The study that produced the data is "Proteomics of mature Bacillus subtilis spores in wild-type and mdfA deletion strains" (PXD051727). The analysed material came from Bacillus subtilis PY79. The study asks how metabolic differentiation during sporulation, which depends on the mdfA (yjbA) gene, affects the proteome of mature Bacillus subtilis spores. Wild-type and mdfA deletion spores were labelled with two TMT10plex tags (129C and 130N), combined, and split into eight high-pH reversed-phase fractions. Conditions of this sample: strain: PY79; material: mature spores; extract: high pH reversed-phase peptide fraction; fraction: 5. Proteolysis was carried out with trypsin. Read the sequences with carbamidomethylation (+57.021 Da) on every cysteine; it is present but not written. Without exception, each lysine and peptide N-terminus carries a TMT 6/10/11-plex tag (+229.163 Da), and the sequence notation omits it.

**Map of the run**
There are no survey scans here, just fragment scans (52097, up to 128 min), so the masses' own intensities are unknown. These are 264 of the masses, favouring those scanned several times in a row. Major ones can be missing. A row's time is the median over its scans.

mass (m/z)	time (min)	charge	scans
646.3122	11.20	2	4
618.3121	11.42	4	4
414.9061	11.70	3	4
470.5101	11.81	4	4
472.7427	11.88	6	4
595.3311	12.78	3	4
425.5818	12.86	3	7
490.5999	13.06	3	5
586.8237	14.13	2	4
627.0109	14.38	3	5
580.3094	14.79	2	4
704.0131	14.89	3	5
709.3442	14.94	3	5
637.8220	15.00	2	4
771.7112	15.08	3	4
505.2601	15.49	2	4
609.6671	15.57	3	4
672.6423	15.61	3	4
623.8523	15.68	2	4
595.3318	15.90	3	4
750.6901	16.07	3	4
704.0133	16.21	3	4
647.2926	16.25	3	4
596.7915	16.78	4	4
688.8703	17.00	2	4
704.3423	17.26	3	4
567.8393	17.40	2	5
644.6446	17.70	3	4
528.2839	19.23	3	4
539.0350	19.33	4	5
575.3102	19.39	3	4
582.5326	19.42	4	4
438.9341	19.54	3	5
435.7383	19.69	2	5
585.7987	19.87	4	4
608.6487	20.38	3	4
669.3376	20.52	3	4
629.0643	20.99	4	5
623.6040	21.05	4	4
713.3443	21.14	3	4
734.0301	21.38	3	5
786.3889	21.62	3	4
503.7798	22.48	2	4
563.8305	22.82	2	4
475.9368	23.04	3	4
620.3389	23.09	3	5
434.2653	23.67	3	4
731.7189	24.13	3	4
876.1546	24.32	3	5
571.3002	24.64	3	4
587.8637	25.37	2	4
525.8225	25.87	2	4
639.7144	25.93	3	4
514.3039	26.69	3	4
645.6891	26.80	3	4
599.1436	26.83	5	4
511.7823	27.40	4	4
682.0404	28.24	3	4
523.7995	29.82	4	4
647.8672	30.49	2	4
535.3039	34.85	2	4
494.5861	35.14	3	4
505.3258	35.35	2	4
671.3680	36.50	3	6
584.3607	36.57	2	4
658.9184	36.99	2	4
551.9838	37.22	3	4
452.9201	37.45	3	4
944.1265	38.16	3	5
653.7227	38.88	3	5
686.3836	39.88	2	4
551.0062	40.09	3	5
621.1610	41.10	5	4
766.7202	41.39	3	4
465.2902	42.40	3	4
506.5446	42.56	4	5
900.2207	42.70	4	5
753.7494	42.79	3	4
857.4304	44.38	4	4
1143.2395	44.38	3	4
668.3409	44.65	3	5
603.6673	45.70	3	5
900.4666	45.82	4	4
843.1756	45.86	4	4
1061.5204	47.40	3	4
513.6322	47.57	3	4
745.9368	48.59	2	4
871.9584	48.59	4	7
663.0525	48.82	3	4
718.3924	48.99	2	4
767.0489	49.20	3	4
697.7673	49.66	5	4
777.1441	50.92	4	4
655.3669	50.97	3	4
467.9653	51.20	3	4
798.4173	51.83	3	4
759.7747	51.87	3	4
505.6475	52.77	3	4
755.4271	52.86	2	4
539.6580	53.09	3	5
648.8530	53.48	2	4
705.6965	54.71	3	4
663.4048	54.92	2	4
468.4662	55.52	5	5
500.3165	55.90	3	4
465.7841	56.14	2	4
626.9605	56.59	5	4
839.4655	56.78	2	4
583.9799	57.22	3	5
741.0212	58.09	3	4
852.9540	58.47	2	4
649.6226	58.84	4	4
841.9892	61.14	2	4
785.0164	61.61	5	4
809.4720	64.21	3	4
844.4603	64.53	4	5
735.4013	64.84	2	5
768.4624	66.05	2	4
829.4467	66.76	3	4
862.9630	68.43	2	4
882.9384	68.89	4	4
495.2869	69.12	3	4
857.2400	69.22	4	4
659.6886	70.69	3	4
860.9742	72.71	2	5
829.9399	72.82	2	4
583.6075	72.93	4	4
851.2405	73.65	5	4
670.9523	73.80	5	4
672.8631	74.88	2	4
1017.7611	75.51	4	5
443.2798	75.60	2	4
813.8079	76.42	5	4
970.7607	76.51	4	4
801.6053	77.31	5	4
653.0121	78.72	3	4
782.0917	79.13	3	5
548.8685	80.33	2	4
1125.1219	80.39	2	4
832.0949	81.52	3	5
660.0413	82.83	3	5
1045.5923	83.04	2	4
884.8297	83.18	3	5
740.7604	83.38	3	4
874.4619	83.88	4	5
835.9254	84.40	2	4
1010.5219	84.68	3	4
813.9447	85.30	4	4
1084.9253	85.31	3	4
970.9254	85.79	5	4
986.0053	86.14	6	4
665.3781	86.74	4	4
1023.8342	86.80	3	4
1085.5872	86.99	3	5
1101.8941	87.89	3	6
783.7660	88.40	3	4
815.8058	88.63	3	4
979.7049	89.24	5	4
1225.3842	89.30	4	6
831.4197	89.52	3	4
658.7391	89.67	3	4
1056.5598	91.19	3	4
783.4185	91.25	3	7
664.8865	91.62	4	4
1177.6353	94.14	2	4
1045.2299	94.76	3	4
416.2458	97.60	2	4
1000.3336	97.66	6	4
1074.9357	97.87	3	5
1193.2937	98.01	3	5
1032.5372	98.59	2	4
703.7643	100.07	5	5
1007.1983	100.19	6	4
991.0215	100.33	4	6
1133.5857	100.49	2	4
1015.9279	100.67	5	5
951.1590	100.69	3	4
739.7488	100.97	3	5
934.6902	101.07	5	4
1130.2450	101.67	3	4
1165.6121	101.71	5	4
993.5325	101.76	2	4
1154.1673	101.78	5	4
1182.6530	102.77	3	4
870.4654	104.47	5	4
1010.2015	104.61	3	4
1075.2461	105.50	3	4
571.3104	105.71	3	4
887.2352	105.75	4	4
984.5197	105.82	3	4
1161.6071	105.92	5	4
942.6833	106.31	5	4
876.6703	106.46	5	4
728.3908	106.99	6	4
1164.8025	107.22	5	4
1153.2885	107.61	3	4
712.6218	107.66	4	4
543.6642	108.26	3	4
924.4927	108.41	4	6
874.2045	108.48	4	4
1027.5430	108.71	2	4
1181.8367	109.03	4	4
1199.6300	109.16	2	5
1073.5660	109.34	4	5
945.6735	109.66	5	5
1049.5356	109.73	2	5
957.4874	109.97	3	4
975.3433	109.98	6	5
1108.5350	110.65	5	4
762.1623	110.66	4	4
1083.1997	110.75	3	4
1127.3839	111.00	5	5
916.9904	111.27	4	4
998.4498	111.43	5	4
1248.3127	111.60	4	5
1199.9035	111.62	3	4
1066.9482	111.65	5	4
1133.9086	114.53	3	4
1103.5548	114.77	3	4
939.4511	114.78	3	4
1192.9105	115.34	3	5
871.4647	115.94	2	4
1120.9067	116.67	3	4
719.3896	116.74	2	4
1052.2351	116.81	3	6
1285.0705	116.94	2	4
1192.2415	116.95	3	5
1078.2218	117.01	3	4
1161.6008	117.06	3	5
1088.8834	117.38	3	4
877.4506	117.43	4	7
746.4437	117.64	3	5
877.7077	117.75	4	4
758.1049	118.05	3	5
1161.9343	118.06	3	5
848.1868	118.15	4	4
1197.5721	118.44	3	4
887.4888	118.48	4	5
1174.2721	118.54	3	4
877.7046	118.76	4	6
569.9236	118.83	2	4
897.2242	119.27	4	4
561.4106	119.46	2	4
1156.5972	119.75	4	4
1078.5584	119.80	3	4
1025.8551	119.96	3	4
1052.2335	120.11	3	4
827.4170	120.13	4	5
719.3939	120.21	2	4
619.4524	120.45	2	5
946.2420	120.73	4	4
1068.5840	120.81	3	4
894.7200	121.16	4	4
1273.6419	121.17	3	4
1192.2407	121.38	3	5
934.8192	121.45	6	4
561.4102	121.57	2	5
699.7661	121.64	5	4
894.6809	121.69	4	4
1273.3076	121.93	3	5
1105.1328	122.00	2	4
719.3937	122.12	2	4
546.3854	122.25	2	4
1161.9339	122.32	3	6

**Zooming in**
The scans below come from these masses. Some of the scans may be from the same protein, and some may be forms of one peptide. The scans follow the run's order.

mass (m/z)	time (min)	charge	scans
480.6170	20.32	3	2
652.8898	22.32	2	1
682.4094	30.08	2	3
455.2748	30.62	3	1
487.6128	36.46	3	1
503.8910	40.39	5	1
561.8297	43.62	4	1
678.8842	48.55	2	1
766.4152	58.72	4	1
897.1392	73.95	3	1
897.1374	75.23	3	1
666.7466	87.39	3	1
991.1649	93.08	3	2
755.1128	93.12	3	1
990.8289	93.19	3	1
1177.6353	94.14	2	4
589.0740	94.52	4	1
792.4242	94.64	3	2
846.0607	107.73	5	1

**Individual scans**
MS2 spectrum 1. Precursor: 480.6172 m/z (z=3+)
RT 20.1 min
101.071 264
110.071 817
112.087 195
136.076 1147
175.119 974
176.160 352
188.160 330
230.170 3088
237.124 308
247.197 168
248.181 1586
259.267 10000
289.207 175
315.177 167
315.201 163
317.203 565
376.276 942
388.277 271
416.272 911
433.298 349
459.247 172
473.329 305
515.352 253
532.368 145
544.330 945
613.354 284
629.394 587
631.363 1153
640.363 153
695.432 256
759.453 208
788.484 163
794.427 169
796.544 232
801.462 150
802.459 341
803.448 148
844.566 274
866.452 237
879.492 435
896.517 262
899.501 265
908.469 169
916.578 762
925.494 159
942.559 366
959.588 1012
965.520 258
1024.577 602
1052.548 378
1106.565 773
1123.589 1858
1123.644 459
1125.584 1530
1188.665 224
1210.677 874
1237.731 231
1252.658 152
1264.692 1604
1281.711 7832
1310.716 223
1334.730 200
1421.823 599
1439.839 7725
Interpretation: SVQSYNKR
Match confidence: very high
From: Coproporphyrin III ferrochelatase (cpfC, P32396)
Ions assigned:
y1	175.119
y5	896.517
y6	1024.577
y7	1123.644
b1	317.203
b2	416.272
b3	544.330
b4	631.363
b5	794.427
b6	908.469
y2-NH3	515.352
y3-NH3	629.394
y3-NH3^2	315.201
y5-NH3	879.492
b4-H2O	613.354
a1	289.207
a2	388.277
p	1439.839
imm. Q	101.071
imm. R-NH3	112.087
imm. Y	136.076
cleaved tag	230.170

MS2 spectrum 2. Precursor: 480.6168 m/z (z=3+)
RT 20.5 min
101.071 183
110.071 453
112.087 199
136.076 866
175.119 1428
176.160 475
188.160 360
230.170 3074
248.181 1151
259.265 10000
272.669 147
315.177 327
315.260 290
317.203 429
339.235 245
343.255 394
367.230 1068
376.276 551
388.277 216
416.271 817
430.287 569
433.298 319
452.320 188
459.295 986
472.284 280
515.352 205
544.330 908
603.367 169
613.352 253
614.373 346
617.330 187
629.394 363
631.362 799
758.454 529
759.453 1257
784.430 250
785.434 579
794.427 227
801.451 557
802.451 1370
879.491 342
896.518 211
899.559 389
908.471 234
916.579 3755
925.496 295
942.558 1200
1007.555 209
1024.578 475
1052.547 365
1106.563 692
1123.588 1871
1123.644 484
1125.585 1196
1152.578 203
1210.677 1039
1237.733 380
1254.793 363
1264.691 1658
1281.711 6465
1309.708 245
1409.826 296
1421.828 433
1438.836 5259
The same precursor as scan 1 and at about the same time. The peaks in common include scan 1's b3, b4, b5, b6, y1, y5, y6 and y7.
Interpretation: SVQSYNKR
Match confidence: high
From: Coproporphyrin III ferrochelatase (cpfC, P32396)
Ions assigned:
y1	175.119
y5	896.518
y6	1024.578
y7	1123.644
b1	317.203
b2	416.271
b3	544.330
b4	631.362
b5	794.427
b6	908.471
y2-NH3	515.352
y3-NH3	629.394
y5-NH3	879.491
y6-NH3	1007.555
b4-H2O	613.352
a2	388.277
a4	603.367
imm. Q	101.071
imm. R-NH3	112.087
imm. Y	136.076
cleaved tag	230.170

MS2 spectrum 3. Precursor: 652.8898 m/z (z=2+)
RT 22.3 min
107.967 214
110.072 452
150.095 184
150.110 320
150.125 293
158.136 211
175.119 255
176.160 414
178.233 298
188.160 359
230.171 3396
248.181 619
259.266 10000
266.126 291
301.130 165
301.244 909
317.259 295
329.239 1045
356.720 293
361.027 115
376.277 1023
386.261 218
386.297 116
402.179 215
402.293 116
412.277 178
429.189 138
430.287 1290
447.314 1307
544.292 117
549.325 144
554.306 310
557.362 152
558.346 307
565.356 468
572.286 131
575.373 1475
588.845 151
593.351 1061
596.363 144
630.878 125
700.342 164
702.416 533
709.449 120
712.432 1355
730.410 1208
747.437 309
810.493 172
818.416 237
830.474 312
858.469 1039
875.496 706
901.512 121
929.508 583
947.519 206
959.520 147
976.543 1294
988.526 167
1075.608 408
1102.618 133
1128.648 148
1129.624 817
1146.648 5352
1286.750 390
Interpretation: VTYHQAK
Match confidence: very high
From: Uncharacterized protein YojF (yojF, O31858)
Ions assigned:
y1	376.277
y2	447.314
y3	575.373
y4	712.432
y4^2	356.720
y5	875.496
y6	976.543
b1	329.239
b2	430.287
b3	593.351
b4	730.410
b5	858.469
b6	929.508
y3-H2O	557.362
y3-NH3	558.346
y6-NH3	959.520
b2-H2O	412.277
a1	301.244
a2	402.293
a3	565.356
a4	702.416
a5	830.474
a6	901.512
int(TYH)	402.179
int(YHQ)	429.189
imm. H	110.072
cleaved tag	230.171

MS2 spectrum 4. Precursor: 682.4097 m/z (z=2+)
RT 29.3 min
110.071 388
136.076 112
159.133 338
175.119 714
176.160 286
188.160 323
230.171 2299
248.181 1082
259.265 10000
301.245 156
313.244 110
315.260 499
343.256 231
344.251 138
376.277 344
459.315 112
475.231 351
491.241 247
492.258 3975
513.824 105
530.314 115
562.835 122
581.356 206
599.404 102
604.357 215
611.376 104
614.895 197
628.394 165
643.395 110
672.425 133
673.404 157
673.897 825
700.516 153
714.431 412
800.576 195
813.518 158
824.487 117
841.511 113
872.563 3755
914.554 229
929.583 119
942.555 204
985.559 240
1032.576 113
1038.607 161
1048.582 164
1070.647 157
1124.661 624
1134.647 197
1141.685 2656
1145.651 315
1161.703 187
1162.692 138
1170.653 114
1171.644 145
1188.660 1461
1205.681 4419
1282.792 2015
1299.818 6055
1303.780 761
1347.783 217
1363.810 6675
Interpretation: IKGN[+0.9840]GPYR
Match confidence: very high
From: Uncharacterized protein YojF (yojF, O31858)
Ions assigned:
y1	175.119
y4	492.258
b1	343.256
b2	700.516
b4	872.563
b5	929.583
b6^2	513.824
y4-NH3	475.231
a1	315.260
p-H2O^2	673.404
p-NH3^2	673.897
p	1363.810
imm. Y	136.076
cleaved tag	230.171

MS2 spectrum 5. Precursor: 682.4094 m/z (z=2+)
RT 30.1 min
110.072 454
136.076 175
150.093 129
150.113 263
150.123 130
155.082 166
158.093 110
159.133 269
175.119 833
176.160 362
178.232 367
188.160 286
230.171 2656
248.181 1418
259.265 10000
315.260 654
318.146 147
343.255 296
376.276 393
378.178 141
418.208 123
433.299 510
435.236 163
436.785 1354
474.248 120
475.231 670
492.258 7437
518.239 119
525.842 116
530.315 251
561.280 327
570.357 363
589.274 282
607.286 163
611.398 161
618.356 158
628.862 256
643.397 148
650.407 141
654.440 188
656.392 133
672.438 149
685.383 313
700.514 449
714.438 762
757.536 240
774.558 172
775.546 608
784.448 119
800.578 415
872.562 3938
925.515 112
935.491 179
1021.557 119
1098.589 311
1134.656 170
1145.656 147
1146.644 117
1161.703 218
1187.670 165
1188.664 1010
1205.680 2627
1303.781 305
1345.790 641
Same precursor as scan 4. Shared peaks include scan 4's b1, b2, b4, y1 and y4.
Interpretation: IKGN[+0.9840]GPYR
Match confidence: very high
From: Uncharacterized protein YojF (yojF, O31858)
Ions assigned:
y1	175.119
y3	435.236
y4	492.258
y5	607.286
y7	1021.557
b1	343.255
b2	700.514
b3	757.536
b4	872.562
b4^2	436.785
y1-NH3	158.093
y3-NH3	418.208
y4-H2O	474.248
y4-NH3	475.231
a1	315.260
int(GPY)	318.146
int(KGN[+0.9840])	530.315
imm. Y	136.076
cleaved tag	230.171

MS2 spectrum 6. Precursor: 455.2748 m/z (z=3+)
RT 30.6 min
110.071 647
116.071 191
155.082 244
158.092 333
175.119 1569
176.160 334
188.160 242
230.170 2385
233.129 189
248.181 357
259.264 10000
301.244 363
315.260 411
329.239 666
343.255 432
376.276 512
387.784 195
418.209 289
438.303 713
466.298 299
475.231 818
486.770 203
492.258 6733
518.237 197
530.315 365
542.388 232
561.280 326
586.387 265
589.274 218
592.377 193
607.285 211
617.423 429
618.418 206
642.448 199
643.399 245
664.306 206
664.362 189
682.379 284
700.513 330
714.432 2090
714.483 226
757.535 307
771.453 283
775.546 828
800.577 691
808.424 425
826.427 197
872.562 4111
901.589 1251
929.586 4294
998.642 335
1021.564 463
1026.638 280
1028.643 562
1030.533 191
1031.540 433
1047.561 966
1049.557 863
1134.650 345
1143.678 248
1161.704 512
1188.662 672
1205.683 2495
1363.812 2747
The same neutral mass as scan 5, in a different charge state. The peaks in common include scan 5's b1, b2, b3, b4, y1, y4, y5 and y7.
Interpretation: IKGN[+0.9840]GPYR
Match confidence: very high
From: Uncharacterized protein YojF (yojF, O31858)
Ions assigned:
y1	175.119
y4	492.258
y5	607.285
y6	664.306
y7	1021.564
b1	343.255
b2	700.513
b3	757.535
b4	872.562
b5	929.586
b6	1026.638
y1-NH3	158.092
y3-NH3	418.209
y4-NH3	475.231
a1	315.260
a5	901.589
a6	998.642
p	1363.812
int(KGN[+0.9840])	530.315
cleaved tag	230.170

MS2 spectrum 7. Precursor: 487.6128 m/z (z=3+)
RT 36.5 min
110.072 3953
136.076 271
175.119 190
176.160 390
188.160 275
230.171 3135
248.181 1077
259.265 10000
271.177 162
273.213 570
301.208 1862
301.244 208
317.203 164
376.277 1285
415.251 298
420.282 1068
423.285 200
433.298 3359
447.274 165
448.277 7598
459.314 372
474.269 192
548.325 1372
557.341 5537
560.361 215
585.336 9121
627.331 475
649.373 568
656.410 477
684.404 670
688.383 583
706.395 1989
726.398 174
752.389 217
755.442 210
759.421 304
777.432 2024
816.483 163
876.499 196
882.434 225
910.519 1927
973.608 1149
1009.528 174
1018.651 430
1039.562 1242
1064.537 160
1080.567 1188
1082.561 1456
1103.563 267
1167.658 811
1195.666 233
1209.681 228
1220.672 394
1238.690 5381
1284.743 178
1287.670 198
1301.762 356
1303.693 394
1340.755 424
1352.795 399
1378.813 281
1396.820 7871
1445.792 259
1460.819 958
Interpretation: AFHVAGTN[+0.9840]GK
Match confidence: very high
From: Dihydrofolate synthase/folylpolyglutamate synthase (folC, Q05865)
Ions assigned:
y1	376.277
y2	433.298
y3	548.325
y4	649.373
y5	706.395
y6	777.432
y7	876.499
b1	301.208
b2	448.277
b3	585.336
b4	684.404
b5	755.442
y5-H2O	688.383
y6-H2O	759.421
a1	273.213
a2	420.282
a3	557.341
a4	656.410
imm. H	110.072
cleaved tag	230.171

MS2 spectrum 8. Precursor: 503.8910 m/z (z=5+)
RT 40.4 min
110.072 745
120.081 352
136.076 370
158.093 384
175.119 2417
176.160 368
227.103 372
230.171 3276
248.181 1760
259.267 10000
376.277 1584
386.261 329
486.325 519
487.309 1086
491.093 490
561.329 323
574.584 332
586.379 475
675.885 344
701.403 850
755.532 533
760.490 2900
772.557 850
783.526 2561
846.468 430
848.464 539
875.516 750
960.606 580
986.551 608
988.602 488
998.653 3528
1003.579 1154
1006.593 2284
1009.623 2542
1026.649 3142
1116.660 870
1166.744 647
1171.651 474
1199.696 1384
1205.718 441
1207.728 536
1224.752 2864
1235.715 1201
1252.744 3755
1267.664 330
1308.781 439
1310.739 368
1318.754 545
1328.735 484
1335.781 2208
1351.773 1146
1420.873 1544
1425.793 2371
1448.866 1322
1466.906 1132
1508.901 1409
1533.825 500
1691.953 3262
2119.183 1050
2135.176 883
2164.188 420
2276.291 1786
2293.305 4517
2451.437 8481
Interpretation: GRKPEPEM[+15.9949]LQDLKDR
Match confidence: very high
From: Coproporphyrin III ferrochelatase (cpfC, P32396)
Ions assigned:
y1	175.119
y4	760.490
y5	875.516
y6	1003.579
y7	1116.660
b5	1026.649
b7	1252.744
y1-NH3	158.093
y6-NH3	986.551
y8-CH4SO	1199.696
y9-CH4SO	1328.735
y10-CH4SO	1425.793
b3-NH3	783.526
b5-NH3	1009.623
b7-NH3	1235.715
b8-CH4SO	1335.781
b9-CH4SO	1448.866
b11-CH4SO	1691.953
a3	772.557
a5	998.653
a7	1224.752
p-CH4SO^5	491.093
int(DLK)	586.379
int(DLKD)	701.403
cleaved tag	230.171

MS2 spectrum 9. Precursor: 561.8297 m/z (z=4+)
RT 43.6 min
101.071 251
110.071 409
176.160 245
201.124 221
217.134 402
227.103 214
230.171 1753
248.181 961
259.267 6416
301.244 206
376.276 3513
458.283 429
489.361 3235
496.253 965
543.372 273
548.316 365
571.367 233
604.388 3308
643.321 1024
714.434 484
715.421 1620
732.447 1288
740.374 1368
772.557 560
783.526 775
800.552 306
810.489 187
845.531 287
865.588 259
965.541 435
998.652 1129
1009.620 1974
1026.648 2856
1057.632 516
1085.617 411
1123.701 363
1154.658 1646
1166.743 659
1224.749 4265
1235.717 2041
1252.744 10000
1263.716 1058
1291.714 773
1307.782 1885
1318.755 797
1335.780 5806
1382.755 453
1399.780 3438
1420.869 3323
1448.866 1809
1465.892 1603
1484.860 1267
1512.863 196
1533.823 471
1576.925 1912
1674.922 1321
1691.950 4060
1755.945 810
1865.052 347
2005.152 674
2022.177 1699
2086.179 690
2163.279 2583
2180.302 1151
Compared with scan 8, this peptide measures about 271.13 Da lighter. The peaks in common include that scan's b5 and b7. Shifted by that mass: that scan's y4 to 489.361 (y2 here), y5 to 604.388 (y3 here), y6 to 732.447 (y4 here), y7 to 845.531 (y5 here).
Interpretation: GRKPEPEM[+15.9949]LQDLK
Match confidence: very high
From: Coproporphyrin III ferrochelatase (cpfC, P32396)
Ions assigned:
y1	376.276
y2	489.361
y3	604.388
y4	732.447
y5	845.531
b3	800.552
b5	1026.648
b6	1123.701
b7	1252.744
b8	1399.780
b9	1512.863
b11	1755.945
y4-H2O	714.434
y4-NH3	715.421
y8-CH4SO	1154.658
b3-NH3	783.526
b5-NH3	1009.620
b7-NH3	1235.717
b8-CH4SO	1335.780
b8-NH3	1382.755
b9-CH4SO	1448.866
b10-CH4SO	1576.925
b11-CH4SO	1691.950
a3	772.557
a5	998.652
a7	1224.749
a9	1484.860
imm. Q	101.071
cleaved tag	230.171

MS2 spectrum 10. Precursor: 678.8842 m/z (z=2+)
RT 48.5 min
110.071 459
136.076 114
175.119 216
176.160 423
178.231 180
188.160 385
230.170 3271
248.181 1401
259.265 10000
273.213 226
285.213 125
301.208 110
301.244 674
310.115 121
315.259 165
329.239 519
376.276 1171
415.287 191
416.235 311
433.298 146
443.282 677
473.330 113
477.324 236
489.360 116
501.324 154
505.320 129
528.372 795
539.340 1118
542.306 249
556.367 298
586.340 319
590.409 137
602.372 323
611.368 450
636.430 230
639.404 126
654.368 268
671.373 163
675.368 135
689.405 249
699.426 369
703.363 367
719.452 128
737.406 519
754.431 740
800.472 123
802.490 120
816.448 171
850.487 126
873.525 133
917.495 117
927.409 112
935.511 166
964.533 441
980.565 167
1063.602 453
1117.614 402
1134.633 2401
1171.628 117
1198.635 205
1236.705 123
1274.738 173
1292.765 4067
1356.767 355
Interpretation: M[+15.9949]NFELTK
Match confidence: high
From: Probable acyl-CoA dehydrogenase YngJ (yngJ, O34421)
Ions assigned:
y1	376.276
y2	477.324
y3	590.409
y4	719.452
y6	980.565
b4-CH4SO	703.363
b5-CH4SO	816.448
b6-CH4SO	917.495
p	1356.767
cleaved tag	230.170

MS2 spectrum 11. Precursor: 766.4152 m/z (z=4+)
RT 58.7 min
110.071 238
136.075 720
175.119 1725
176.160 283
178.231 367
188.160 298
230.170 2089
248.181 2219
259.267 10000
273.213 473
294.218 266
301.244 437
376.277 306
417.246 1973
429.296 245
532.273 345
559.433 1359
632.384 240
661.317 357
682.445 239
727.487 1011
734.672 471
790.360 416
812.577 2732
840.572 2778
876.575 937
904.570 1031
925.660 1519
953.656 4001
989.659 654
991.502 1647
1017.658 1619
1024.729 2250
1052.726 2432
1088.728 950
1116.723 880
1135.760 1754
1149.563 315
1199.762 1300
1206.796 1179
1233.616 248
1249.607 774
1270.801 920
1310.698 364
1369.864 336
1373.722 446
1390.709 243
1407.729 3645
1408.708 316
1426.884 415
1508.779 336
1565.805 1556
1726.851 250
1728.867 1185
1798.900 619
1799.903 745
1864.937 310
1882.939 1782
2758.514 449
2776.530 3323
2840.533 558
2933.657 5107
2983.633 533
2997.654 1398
Interpretation: KM[+15.9949]GLLVM[+15.9949]AYGTPYKEEDIER
Match confidence: very high
From: Coproporphyrin III ferrochelatase (cpfC, P32396)
Ions assigned:
y1	175.119
y3	417.246
y4	532.273
y5	661.317
y6	790.360
y9	1407.729
y10	1508.779
y11	1565.805
y12	1728.867
y13	1799.903
b1^2	294.218
b4	904.570
b5	1017.658
b6	1116.723
b7^2	632.384
y9-NH3	1390.709
y14-CH4SO	1882.939
b3-CH4SO	727.487
b4-CH4SO	840.572
b5-CH4SO	953.656
b6-CH4SO	1052.726
b7-CH4SO	1199.762
b8-CH4SO	1270.801
a1	559.433
a4	876.575
a5	989.659
a6	1088.728
int(PYKEED)	991.502
imm. Y	136.075
cleaved tag	230.170

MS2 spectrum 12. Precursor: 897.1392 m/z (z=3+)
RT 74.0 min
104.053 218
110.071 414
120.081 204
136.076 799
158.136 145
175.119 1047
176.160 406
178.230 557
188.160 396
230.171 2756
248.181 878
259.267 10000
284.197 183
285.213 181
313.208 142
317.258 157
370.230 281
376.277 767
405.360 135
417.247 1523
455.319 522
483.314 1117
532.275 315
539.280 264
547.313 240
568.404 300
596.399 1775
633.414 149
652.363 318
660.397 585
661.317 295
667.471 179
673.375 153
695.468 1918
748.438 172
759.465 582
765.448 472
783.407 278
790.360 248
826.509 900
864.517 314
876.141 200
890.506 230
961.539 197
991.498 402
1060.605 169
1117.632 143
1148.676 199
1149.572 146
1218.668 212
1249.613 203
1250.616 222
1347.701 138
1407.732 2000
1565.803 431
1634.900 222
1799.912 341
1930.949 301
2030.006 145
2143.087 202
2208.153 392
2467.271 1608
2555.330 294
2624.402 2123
Against scan 11, this peptide measures about 373.24 Da lighter. Shared peaks include that scan's y1, y3, y4, y5, y6, y9, y11 and y13.
Interpretation: M[+15.9949]GLLVMAYGTPYKEEDIER
Match confidence: very high
From: Coproporphyrin III ferrochelatase (cpfC, P32396)
Ions assigned:
y1	175.119
y3	417.247
y4	532.275
y5	661.317
y6	790.360
y9	1407.732
y11	1565.803
y11^2	783.407
y13	1799.912
y14	1930.949
y15	2030.006
y16	2143.087
b3	547.313
b4	660.397
b5	759.465
b6	890.506
b7	961.539
b2-CH4SO	370.230
b3-CH4SO	483.314
b4-CH4SO	596.399
b5-CH4SO	695.468
b6-CH4SO	826.509
b8-CH4SO	1060.605
b9-CH4SO	1117.632
int(GLL)	284.197
int(PYKEED)	991.498
imm. M	104.053
imm. Y	136.076
cleaved tag	230.171

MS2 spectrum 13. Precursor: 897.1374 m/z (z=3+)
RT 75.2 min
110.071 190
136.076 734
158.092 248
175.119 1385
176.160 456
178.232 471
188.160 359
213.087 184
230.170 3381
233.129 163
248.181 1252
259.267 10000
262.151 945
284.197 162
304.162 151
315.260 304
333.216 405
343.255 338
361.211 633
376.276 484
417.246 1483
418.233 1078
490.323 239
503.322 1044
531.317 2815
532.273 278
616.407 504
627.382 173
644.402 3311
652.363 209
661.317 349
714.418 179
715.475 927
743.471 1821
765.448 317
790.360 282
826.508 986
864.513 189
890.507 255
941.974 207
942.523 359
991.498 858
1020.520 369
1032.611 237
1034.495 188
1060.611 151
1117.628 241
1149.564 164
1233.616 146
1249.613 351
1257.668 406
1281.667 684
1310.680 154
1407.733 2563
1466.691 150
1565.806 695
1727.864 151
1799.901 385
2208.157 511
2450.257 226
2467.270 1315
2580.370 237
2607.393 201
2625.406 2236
The same precursor as scan 12. A modification may sit on another residue here, which would move the fragments between the two sites. Recurring here: scan 12's y1, y3, y4, y5, y6, y9, y11 and y13.
Interpretation: MGLLVM[+15.9949]AYGTPYKEEDIER
Match confidence: very high
From: Coproporphyrin III ferrochelatase (cpfC, P32396)
Ions assigned:
y1	175.119
y2	304.162
y3	417.246
y4	532.273
y5	661.317
y6	790.360
y8	1310.680
y9	1407.733
y11	1565.806
y13	1799.901
b1	361.211
b2	418.233
b3	531.317
b4	644.402
b5	743.471
b6	890.507
y1-NH3	158.092
b6-CH4SO	826.508
b8-CH4SO	1060.611
b9-CH4SO	1117.628
a1	333.216
a3	503.322
a4	616.407
a5	715.475
int(GLL)	284.197
int(PYKEED)	991.498
imm. Y	136.076
cleaved tag	230.170

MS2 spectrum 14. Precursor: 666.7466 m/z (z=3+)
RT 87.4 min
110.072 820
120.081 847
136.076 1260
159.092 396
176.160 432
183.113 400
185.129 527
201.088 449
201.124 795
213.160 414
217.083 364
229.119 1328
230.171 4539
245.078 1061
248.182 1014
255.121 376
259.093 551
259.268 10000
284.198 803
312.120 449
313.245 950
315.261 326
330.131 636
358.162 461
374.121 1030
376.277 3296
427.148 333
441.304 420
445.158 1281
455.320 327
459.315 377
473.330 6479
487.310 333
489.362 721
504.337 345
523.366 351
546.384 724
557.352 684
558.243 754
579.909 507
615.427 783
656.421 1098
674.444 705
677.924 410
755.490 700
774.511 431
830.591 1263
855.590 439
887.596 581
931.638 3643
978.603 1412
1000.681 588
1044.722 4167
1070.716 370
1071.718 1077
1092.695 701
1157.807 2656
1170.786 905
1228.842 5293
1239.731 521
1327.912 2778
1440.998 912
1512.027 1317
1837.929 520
Interpretation: DVIVVLTNLQGQIK
Match confidence: high
From: Cytidine deaminase (cdd, P19079)
Ions assigned:
y1	376.277
y2	489.362
y4	674.444
b3	557.352
b4	656.421
b5	755.490
cleaved tag	230.171

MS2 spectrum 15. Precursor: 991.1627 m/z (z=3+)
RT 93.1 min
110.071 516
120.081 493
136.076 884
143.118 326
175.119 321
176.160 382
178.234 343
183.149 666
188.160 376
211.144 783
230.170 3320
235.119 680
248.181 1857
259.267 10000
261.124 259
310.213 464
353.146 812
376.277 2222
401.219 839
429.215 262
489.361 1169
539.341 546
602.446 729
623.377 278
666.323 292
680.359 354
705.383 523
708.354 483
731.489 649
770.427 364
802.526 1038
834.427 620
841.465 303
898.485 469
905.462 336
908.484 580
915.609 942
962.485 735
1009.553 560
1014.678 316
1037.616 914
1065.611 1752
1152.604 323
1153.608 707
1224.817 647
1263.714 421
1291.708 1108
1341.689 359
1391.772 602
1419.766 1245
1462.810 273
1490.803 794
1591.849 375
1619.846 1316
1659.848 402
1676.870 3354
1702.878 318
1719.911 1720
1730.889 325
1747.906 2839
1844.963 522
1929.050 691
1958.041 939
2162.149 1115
Interpretation: SM[+15.9949]LQEAGYTVGTFTSPYIITFNER as its M+1 isotope
Match confidence: high
From: Dihydrofolate synthase/folylpolyglutamate synthase (folC, Q05865)
Ions assigned:
y1	175.119
y5	666.323
y9	1152.604
b4	705.383
b5	834.427
b6	905.462
b7	962.485
b5-CH4SO	770.427
b6-CH4SO	841.465
b7-CH4SO	898.485
imm. F	120.081
imm. Y	136.076
cleaved tag	230.170
y9 isotope	1153.608

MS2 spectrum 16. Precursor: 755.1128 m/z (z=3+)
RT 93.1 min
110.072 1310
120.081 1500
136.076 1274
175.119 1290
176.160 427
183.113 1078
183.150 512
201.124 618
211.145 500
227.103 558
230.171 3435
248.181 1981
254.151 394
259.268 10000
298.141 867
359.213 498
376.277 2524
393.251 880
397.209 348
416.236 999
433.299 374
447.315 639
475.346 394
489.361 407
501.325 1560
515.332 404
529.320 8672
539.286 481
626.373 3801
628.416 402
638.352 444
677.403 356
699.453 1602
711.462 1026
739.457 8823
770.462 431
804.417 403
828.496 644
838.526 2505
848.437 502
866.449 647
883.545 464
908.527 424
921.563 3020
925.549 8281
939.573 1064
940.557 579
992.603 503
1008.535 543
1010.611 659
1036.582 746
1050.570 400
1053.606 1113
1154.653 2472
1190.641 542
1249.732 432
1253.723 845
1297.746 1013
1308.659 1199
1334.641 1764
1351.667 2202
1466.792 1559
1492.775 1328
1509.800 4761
Interpretation: EGIPIVTAVTQPEALQVIR
Match confidence: very high
From: Dihydrofolate synthase/folylpolyglutamate synthase (folC, Q05865)
Ions assigned:
y1	175.119
y4	515.332
y5	628.416
y6	699.453
y7	828.496
y8	925.549
y9	1053.606
y10	1154.653
y11	1253.723
b1	359.213
b2	416.236
b3	529.320
b4	626.373
b5	739.457
b6	838.526
b7	939.573
b8	1010.611
y8-NH3	908.527
y9-NH3	1036.582
b7-H2O	921.563
b8-H2O	992.603
a3	501.325
a5	711.462
int(VT-H2O)	183.113
int(IP-CO)	183.150
int(VT)	201.124
int(IP)	211.145
int(PE)	227.103
int(PEA)	298.141
int(PEALQ)	539.286
int(PEALQV)	638.352
cleaved tag	230.171

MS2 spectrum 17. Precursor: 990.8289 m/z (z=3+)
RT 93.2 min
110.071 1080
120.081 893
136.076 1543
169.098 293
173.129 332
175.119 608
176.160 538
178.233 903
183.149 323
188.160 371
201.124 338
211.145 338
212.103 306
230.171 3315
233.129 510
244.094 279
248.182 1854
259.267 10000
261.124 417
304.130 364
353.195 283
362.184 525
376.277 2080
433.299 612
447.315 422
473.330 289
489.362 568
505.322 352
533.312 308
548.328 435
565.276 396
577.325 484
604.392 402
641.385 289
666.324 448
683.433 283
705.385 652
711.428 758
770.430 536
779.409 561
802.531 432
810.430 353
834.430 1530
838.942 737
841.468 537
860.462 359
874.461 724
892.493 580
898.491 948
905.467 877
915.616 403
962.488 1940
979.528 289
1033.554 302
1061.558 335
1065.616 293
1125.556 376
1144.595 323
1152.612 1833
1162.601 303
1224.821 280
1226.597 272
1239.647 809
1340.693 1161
Interpretation: SM[+15.9949]LQEAGYTVGTFTSPYIITFNER
Match confidence: very high
From: Dihydrofolate synthase/folylpolyglutamate synthase (folC, Q05865)
Ions assigned:
y1	175.119
y4	565.276
y5	666.324
y6	779.409
y7	892.493
y9	1152.612
y10	1239.647
y11	1340.693
b3	577.325
b4	705.385
b5	834.430
b6	905.467
b7	962.488
b8	1125.556
b9	1226.597
b4-CH4SO	641.385
b5-CH4SO	770.430
b6-CH4SO	841.468
b7-CH4SO	898.491
b8-CH4SO	1061.558
b9-CH4SO	1162.601
imm. F	120.081
imm. Y	136.076
cleaved tag	230.171

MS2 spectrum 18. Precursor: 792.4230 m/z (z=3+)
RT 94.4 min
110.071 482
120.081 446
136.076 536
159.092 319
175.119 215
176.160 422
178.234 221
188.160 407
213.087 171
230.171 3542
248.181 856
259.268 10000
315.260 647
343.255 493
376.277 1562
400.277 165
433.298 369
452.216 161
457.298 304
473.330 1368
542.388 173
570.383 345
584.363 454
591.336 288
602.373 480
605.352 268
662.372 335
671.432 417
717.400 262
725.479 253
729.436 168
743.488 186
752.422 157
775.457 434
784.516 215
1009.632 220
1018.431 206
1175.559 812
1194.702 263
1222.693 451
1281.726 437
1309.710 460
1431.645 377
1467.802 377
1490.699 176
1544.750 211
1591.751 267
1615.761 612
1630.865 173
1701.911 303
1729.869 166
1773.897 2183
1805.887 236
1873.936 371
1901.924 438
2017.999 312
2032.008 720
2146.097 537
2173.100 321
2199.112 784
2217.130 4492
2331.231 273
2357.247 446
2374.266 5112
Interpretation: LGGLTITSVESWYDEPK, carrying a sodium ion in place of a proton (+21.982 Da) at an undetermined site
Match confidence: high
From: Coproporphyrin III ferrochelatase (cpfC, P32396)
Ions assigned:
y1	376.277
y2	473.330
y3	602.373
y4	717.400
y10	1490.699
y11	1591.751
y13	1805.887
b1	343.255
b2	400.277
b3	457.298
b4	570.383
b5	671.432
b6	784.516
b10	1222.693
b14	1773.897
y3-H2O	584.363
y14-NH3	1901.924
a1	315.260
a4	542.388
a10	1194.702
imm. Y	136.076
imm. W	159.092
cleaved tag	230.171

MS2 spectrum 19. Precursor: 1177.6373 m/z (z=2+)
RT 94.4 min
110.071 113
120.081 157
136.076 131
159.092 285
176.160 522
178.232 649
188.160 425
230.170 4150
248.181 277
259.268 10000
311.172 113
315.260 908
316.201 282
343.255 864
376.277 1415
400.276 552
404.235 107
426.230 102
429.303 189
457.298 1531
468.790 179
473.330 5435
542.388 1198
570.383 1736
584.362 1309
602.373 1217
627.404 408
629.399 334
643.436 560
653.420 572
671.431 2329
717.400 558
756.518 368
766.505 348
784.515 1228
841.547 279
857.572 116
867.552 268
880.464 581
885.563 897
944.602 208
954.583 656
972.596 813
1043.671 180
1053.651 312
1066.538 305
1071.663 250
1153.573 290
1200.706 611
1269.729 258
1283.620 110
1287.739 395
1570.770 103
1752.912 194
Interpretation: LGGLTITSVESWYDEPK as its M+1 isotope
Match confidence: very high
From: Coproporphyrin III ferrochelatase (cpfC, P32396)
Ions assigned:
y1	376.277
y2	473.330
y3	602.373
y4	717.400
y5	880.464
y6	1066.538
y7	1153.573
b1	343.255
b2	400.276
b3	457.298
b4	570.383
b5	671.431
b6	784.515
b7	885.563
b8	972.596
b9	1071.663
b10	1200.706
b11	1287.739
y3-H2O	584.362
b5-H2O	653.420
b6-H2O	766.505
b7-H2O	867.552
b8-H2O	954.583
b9-H2O	1053.651
b11-H2O	1269.729
a1	315.260
a3	429.303
a4	542.388
a5	643.436
a6	756.518
a7	857.572
a8	944.602
a9	1043.671
imm. Y	136.076
imm. W	159.092
cleaved tag	230.170

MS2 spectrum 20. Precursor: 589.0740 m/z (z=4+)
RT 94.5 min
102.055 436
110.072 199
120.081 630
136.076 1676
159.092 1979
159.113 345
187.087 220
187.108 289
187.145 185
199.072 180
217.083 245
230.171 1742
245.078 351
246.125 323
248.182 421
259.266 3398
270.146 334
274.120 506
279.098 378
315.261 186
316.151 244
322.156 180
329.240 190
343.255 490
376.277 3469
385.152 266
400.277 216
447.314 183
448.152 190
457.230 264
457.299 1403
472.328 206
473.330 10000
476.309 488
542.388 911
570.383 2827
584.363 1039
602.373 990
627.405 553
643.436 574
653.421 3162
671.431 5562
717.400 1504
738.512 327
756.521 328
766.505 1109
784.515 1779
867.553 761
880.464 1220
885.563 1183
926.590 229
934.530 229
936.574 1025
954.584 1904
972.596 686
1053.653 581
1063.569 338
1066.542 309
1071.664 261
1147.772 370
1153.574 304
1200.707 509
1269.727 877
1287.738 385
Compared with scan 18, this peptide measures about 21.98 Da lighter. The peaks in common include that scan's b3, b4, b5, b6, y1, y2, y3 and y4. Moved by the same mass: scan 18's b10 to 1200.707.
Interpretation: LGGLTITSVESWYDEPK
Match confidence: very high
From: Coproporphyrin III ferrochelatase (cpfC, P32396)
Ions assigned:
y1	376.277
y2	473.330
y3	602.373
y4	717.400
y5	880.464
y6	1066.542
y7	1153.574
b1	343.255
b2	400.277
b3	457.299
b4	570.383
b5	671.431
b6	784.515
b7	885.563
b8	972.596
b9	1071.664
b10	1200.707
b11	1287.738
y3-H2O	584.363
b5-H2O	653.421
b6-H2O	766.505
b7-H2O	867.553
b8-H2O	954.584
b9-H2O	1053.653
b11-H2O	1269.727
a1	315.261
a4	542.388
a5	643.436
a6	756.521
int(SV-CO)	159.113
int(SV)	187.108
int(ES-H2O)	199.072
int(ES)	217.083
int(DE)	245.078
int(SW-CO)	246.125
int(SW)	274.120
int(YD)	279.098
int(SVE)	316.151
imm. E	102.055
imm. Y	136.076
imm. W	159.092
cleaved tag	230.171

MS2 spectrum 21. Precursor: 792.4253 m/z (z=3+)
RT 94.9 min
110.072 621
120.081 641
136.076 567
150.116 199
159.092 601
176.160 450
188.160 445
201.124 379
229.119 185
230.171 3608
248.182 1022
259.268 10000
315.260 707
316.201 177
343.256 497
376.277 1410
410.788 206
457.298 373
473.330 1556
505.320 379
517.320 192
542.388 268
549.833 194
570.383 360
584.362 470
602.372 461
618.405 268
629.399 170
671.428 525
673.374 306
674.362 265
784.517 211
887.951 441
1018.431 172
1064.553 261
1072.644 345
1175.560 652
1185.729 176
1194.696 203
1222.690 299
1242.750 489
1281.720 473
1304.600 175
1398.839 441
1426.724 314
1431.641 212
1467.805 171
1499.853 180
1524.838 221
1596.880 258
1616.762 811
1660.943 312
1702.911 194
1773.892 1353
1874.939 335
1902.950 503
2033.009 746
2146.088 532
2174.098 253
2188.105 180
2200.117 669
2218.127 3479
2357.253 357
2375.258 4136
Same precursor as scan 18. The peaks in common include scan 18's b4, b5, b6, b10, b14, y1, y2 and y3.
Interpretation: LGGLTITSVESWYDEPK with a sodium ion in place of a proton (+21.982 Da); the site is not settled
Match confidence: high
From: Coproporphyrin III ferrochelatase (cpfC, P32396)
Ions assigned:
y1	376.277
y2	473.330
y3	602.372
y8	1304.600
y16	2033.009
b1	343.256
b3	457.298
b4	570.383
b5	671.428
b6	784.517
b10	1222.690
b14	1773.892
b15	1902.950
y3-H2O	584.362
a1	315.260
a4	542.388
a10	1194.696
a15	1874.939
p	2375.258
imm. Y	136.076
imm. W	159.092
cleaved tag	230.171

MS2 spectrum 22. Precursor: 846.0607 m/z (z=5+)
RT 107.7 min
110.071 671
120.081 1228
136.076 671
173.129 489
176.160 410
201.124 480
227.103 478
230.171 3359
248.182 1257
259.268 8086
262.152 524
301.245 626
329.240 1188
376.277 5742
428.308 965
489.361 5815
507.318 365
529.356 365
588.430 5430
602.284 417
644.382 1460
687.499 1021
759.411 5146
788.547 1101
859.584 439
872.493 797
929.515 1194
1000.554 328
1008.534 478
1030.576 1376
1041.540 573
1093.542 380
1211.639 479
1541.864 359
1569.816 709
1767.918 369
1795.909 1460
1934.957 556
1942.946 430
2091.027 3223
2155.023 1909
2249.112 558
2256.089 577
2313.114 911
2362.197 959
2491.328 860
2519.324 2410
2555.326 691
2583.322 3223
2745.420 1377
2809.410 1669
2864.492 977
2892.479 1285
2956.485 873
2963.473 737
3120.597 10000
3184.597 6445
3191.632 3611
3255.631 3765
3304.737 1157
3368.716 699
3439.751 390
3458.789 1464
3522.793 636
Interpretation: VVTDDIGASYYRPEM[+15.9949]PNAKPEFIDALATVVLK
Match confidence: high
From: Coproporphyrin III ferrochelatase (cpfC, P32396)
Ions assigned:
y1	376.277
y2	489.361
y3	588.430
y4	687.499
y5	788.547
y6	859.584
b1	329.240
b2	428.308
b3	529.356
b4	644.382
b5	759.411
b6	872.493
b7	929.515
b8	1000.554
b12	1569.816
b14	1795.909
b15	1942.946
b28-NH3	3522.793
a1	301.245
a14	1767.918
int(PEFID)	602.284
imm. F	120.081
imm. Y	136.076
cleaved tag	230.171

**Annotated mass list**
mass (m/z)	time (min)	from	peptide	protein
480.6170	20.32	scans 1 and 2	SVQSYNKR	cpfC
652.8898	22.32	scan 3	VTYHQAK	yojF
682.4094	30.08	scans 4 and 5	IKGN[+0.9840]GPYR	yojF
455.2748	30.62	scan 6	IKGN[+0.9840]GPYR	yojF
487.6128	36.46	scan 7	AFHVAGTN[+0.9840]GK	folC
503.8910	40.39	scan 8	GRKPEPEM[+15.9949]LQDLKDR	cpfC
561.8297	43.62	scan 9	GRKPEPEM[+15.9949]LQDLK	cpfC
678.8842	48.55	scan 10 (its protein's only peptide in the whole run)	M[+15.9949]NFELTK	yngJ (rests on one peptide)
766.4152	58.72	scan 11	KM[+15.9949]GLLVM[+15.9949]AYGTPYKEEDIER	cpfC
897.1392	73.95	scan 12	M[+15.9949]GLLVMAYGTPYKEEDIER	cpfC
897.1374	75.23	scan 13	MGLLVM[+15.9949]AYGTPYKEEDIER	cpfC
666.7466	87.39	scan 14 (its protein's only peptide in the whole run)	DVIVVLTNLQGQIK	cdd (rests on one peptide)
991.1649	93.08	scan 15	SM[+15.9949]LQEAGYTVGTFTSPYIITFNER as its M+1 isotope	folC
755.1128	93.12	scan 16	EGIPIVTAVTQPEALQVIR	folC
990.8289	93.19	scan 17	SM[+15.9949]LQEAGYTVGTFTSPYIITFNER	folC
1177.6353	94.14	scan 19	LGGLTITSVESWYDEPK as its M+1 isotope	cpfC
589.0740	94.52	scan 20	LGGLTITSVESWYDEPK	cpfC
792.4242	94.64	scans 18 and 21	LGGLTITSVESWYDEPK with a sodium ion in place of a proton (+21.982 Da) (unlocalised)	cpfC
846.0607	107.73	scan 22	VVTDDIGASYYRPEM[+15.9949]PNAKPEFIDALATVVLK	cpfC

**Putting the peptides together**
- Scans 1, 2, 8, 9, 11, 12, 13, 18, 19, 20, 21 and 22: 7 peptides of Coproporphyrin III ferrochelatase (cpfC, P32396). These scans cover residues 5-24, 32-46, 121-128, 136-152 and 275-306 of its 310 residues.
- Scans 3, 4, 5 and 6: 2 peptides of Uncharacterized protein YojF (yojF, O31858). These scans cover residues 52-66 of its 116 residues.
- Scans 7, 15, 16 and 17: 3 peptides of Dihydrofolate synthase/folylpolyglutamate synthase (folC, Q05865). These scans cover residues 43-52, 61-84 and 193-211 of its 430 residues.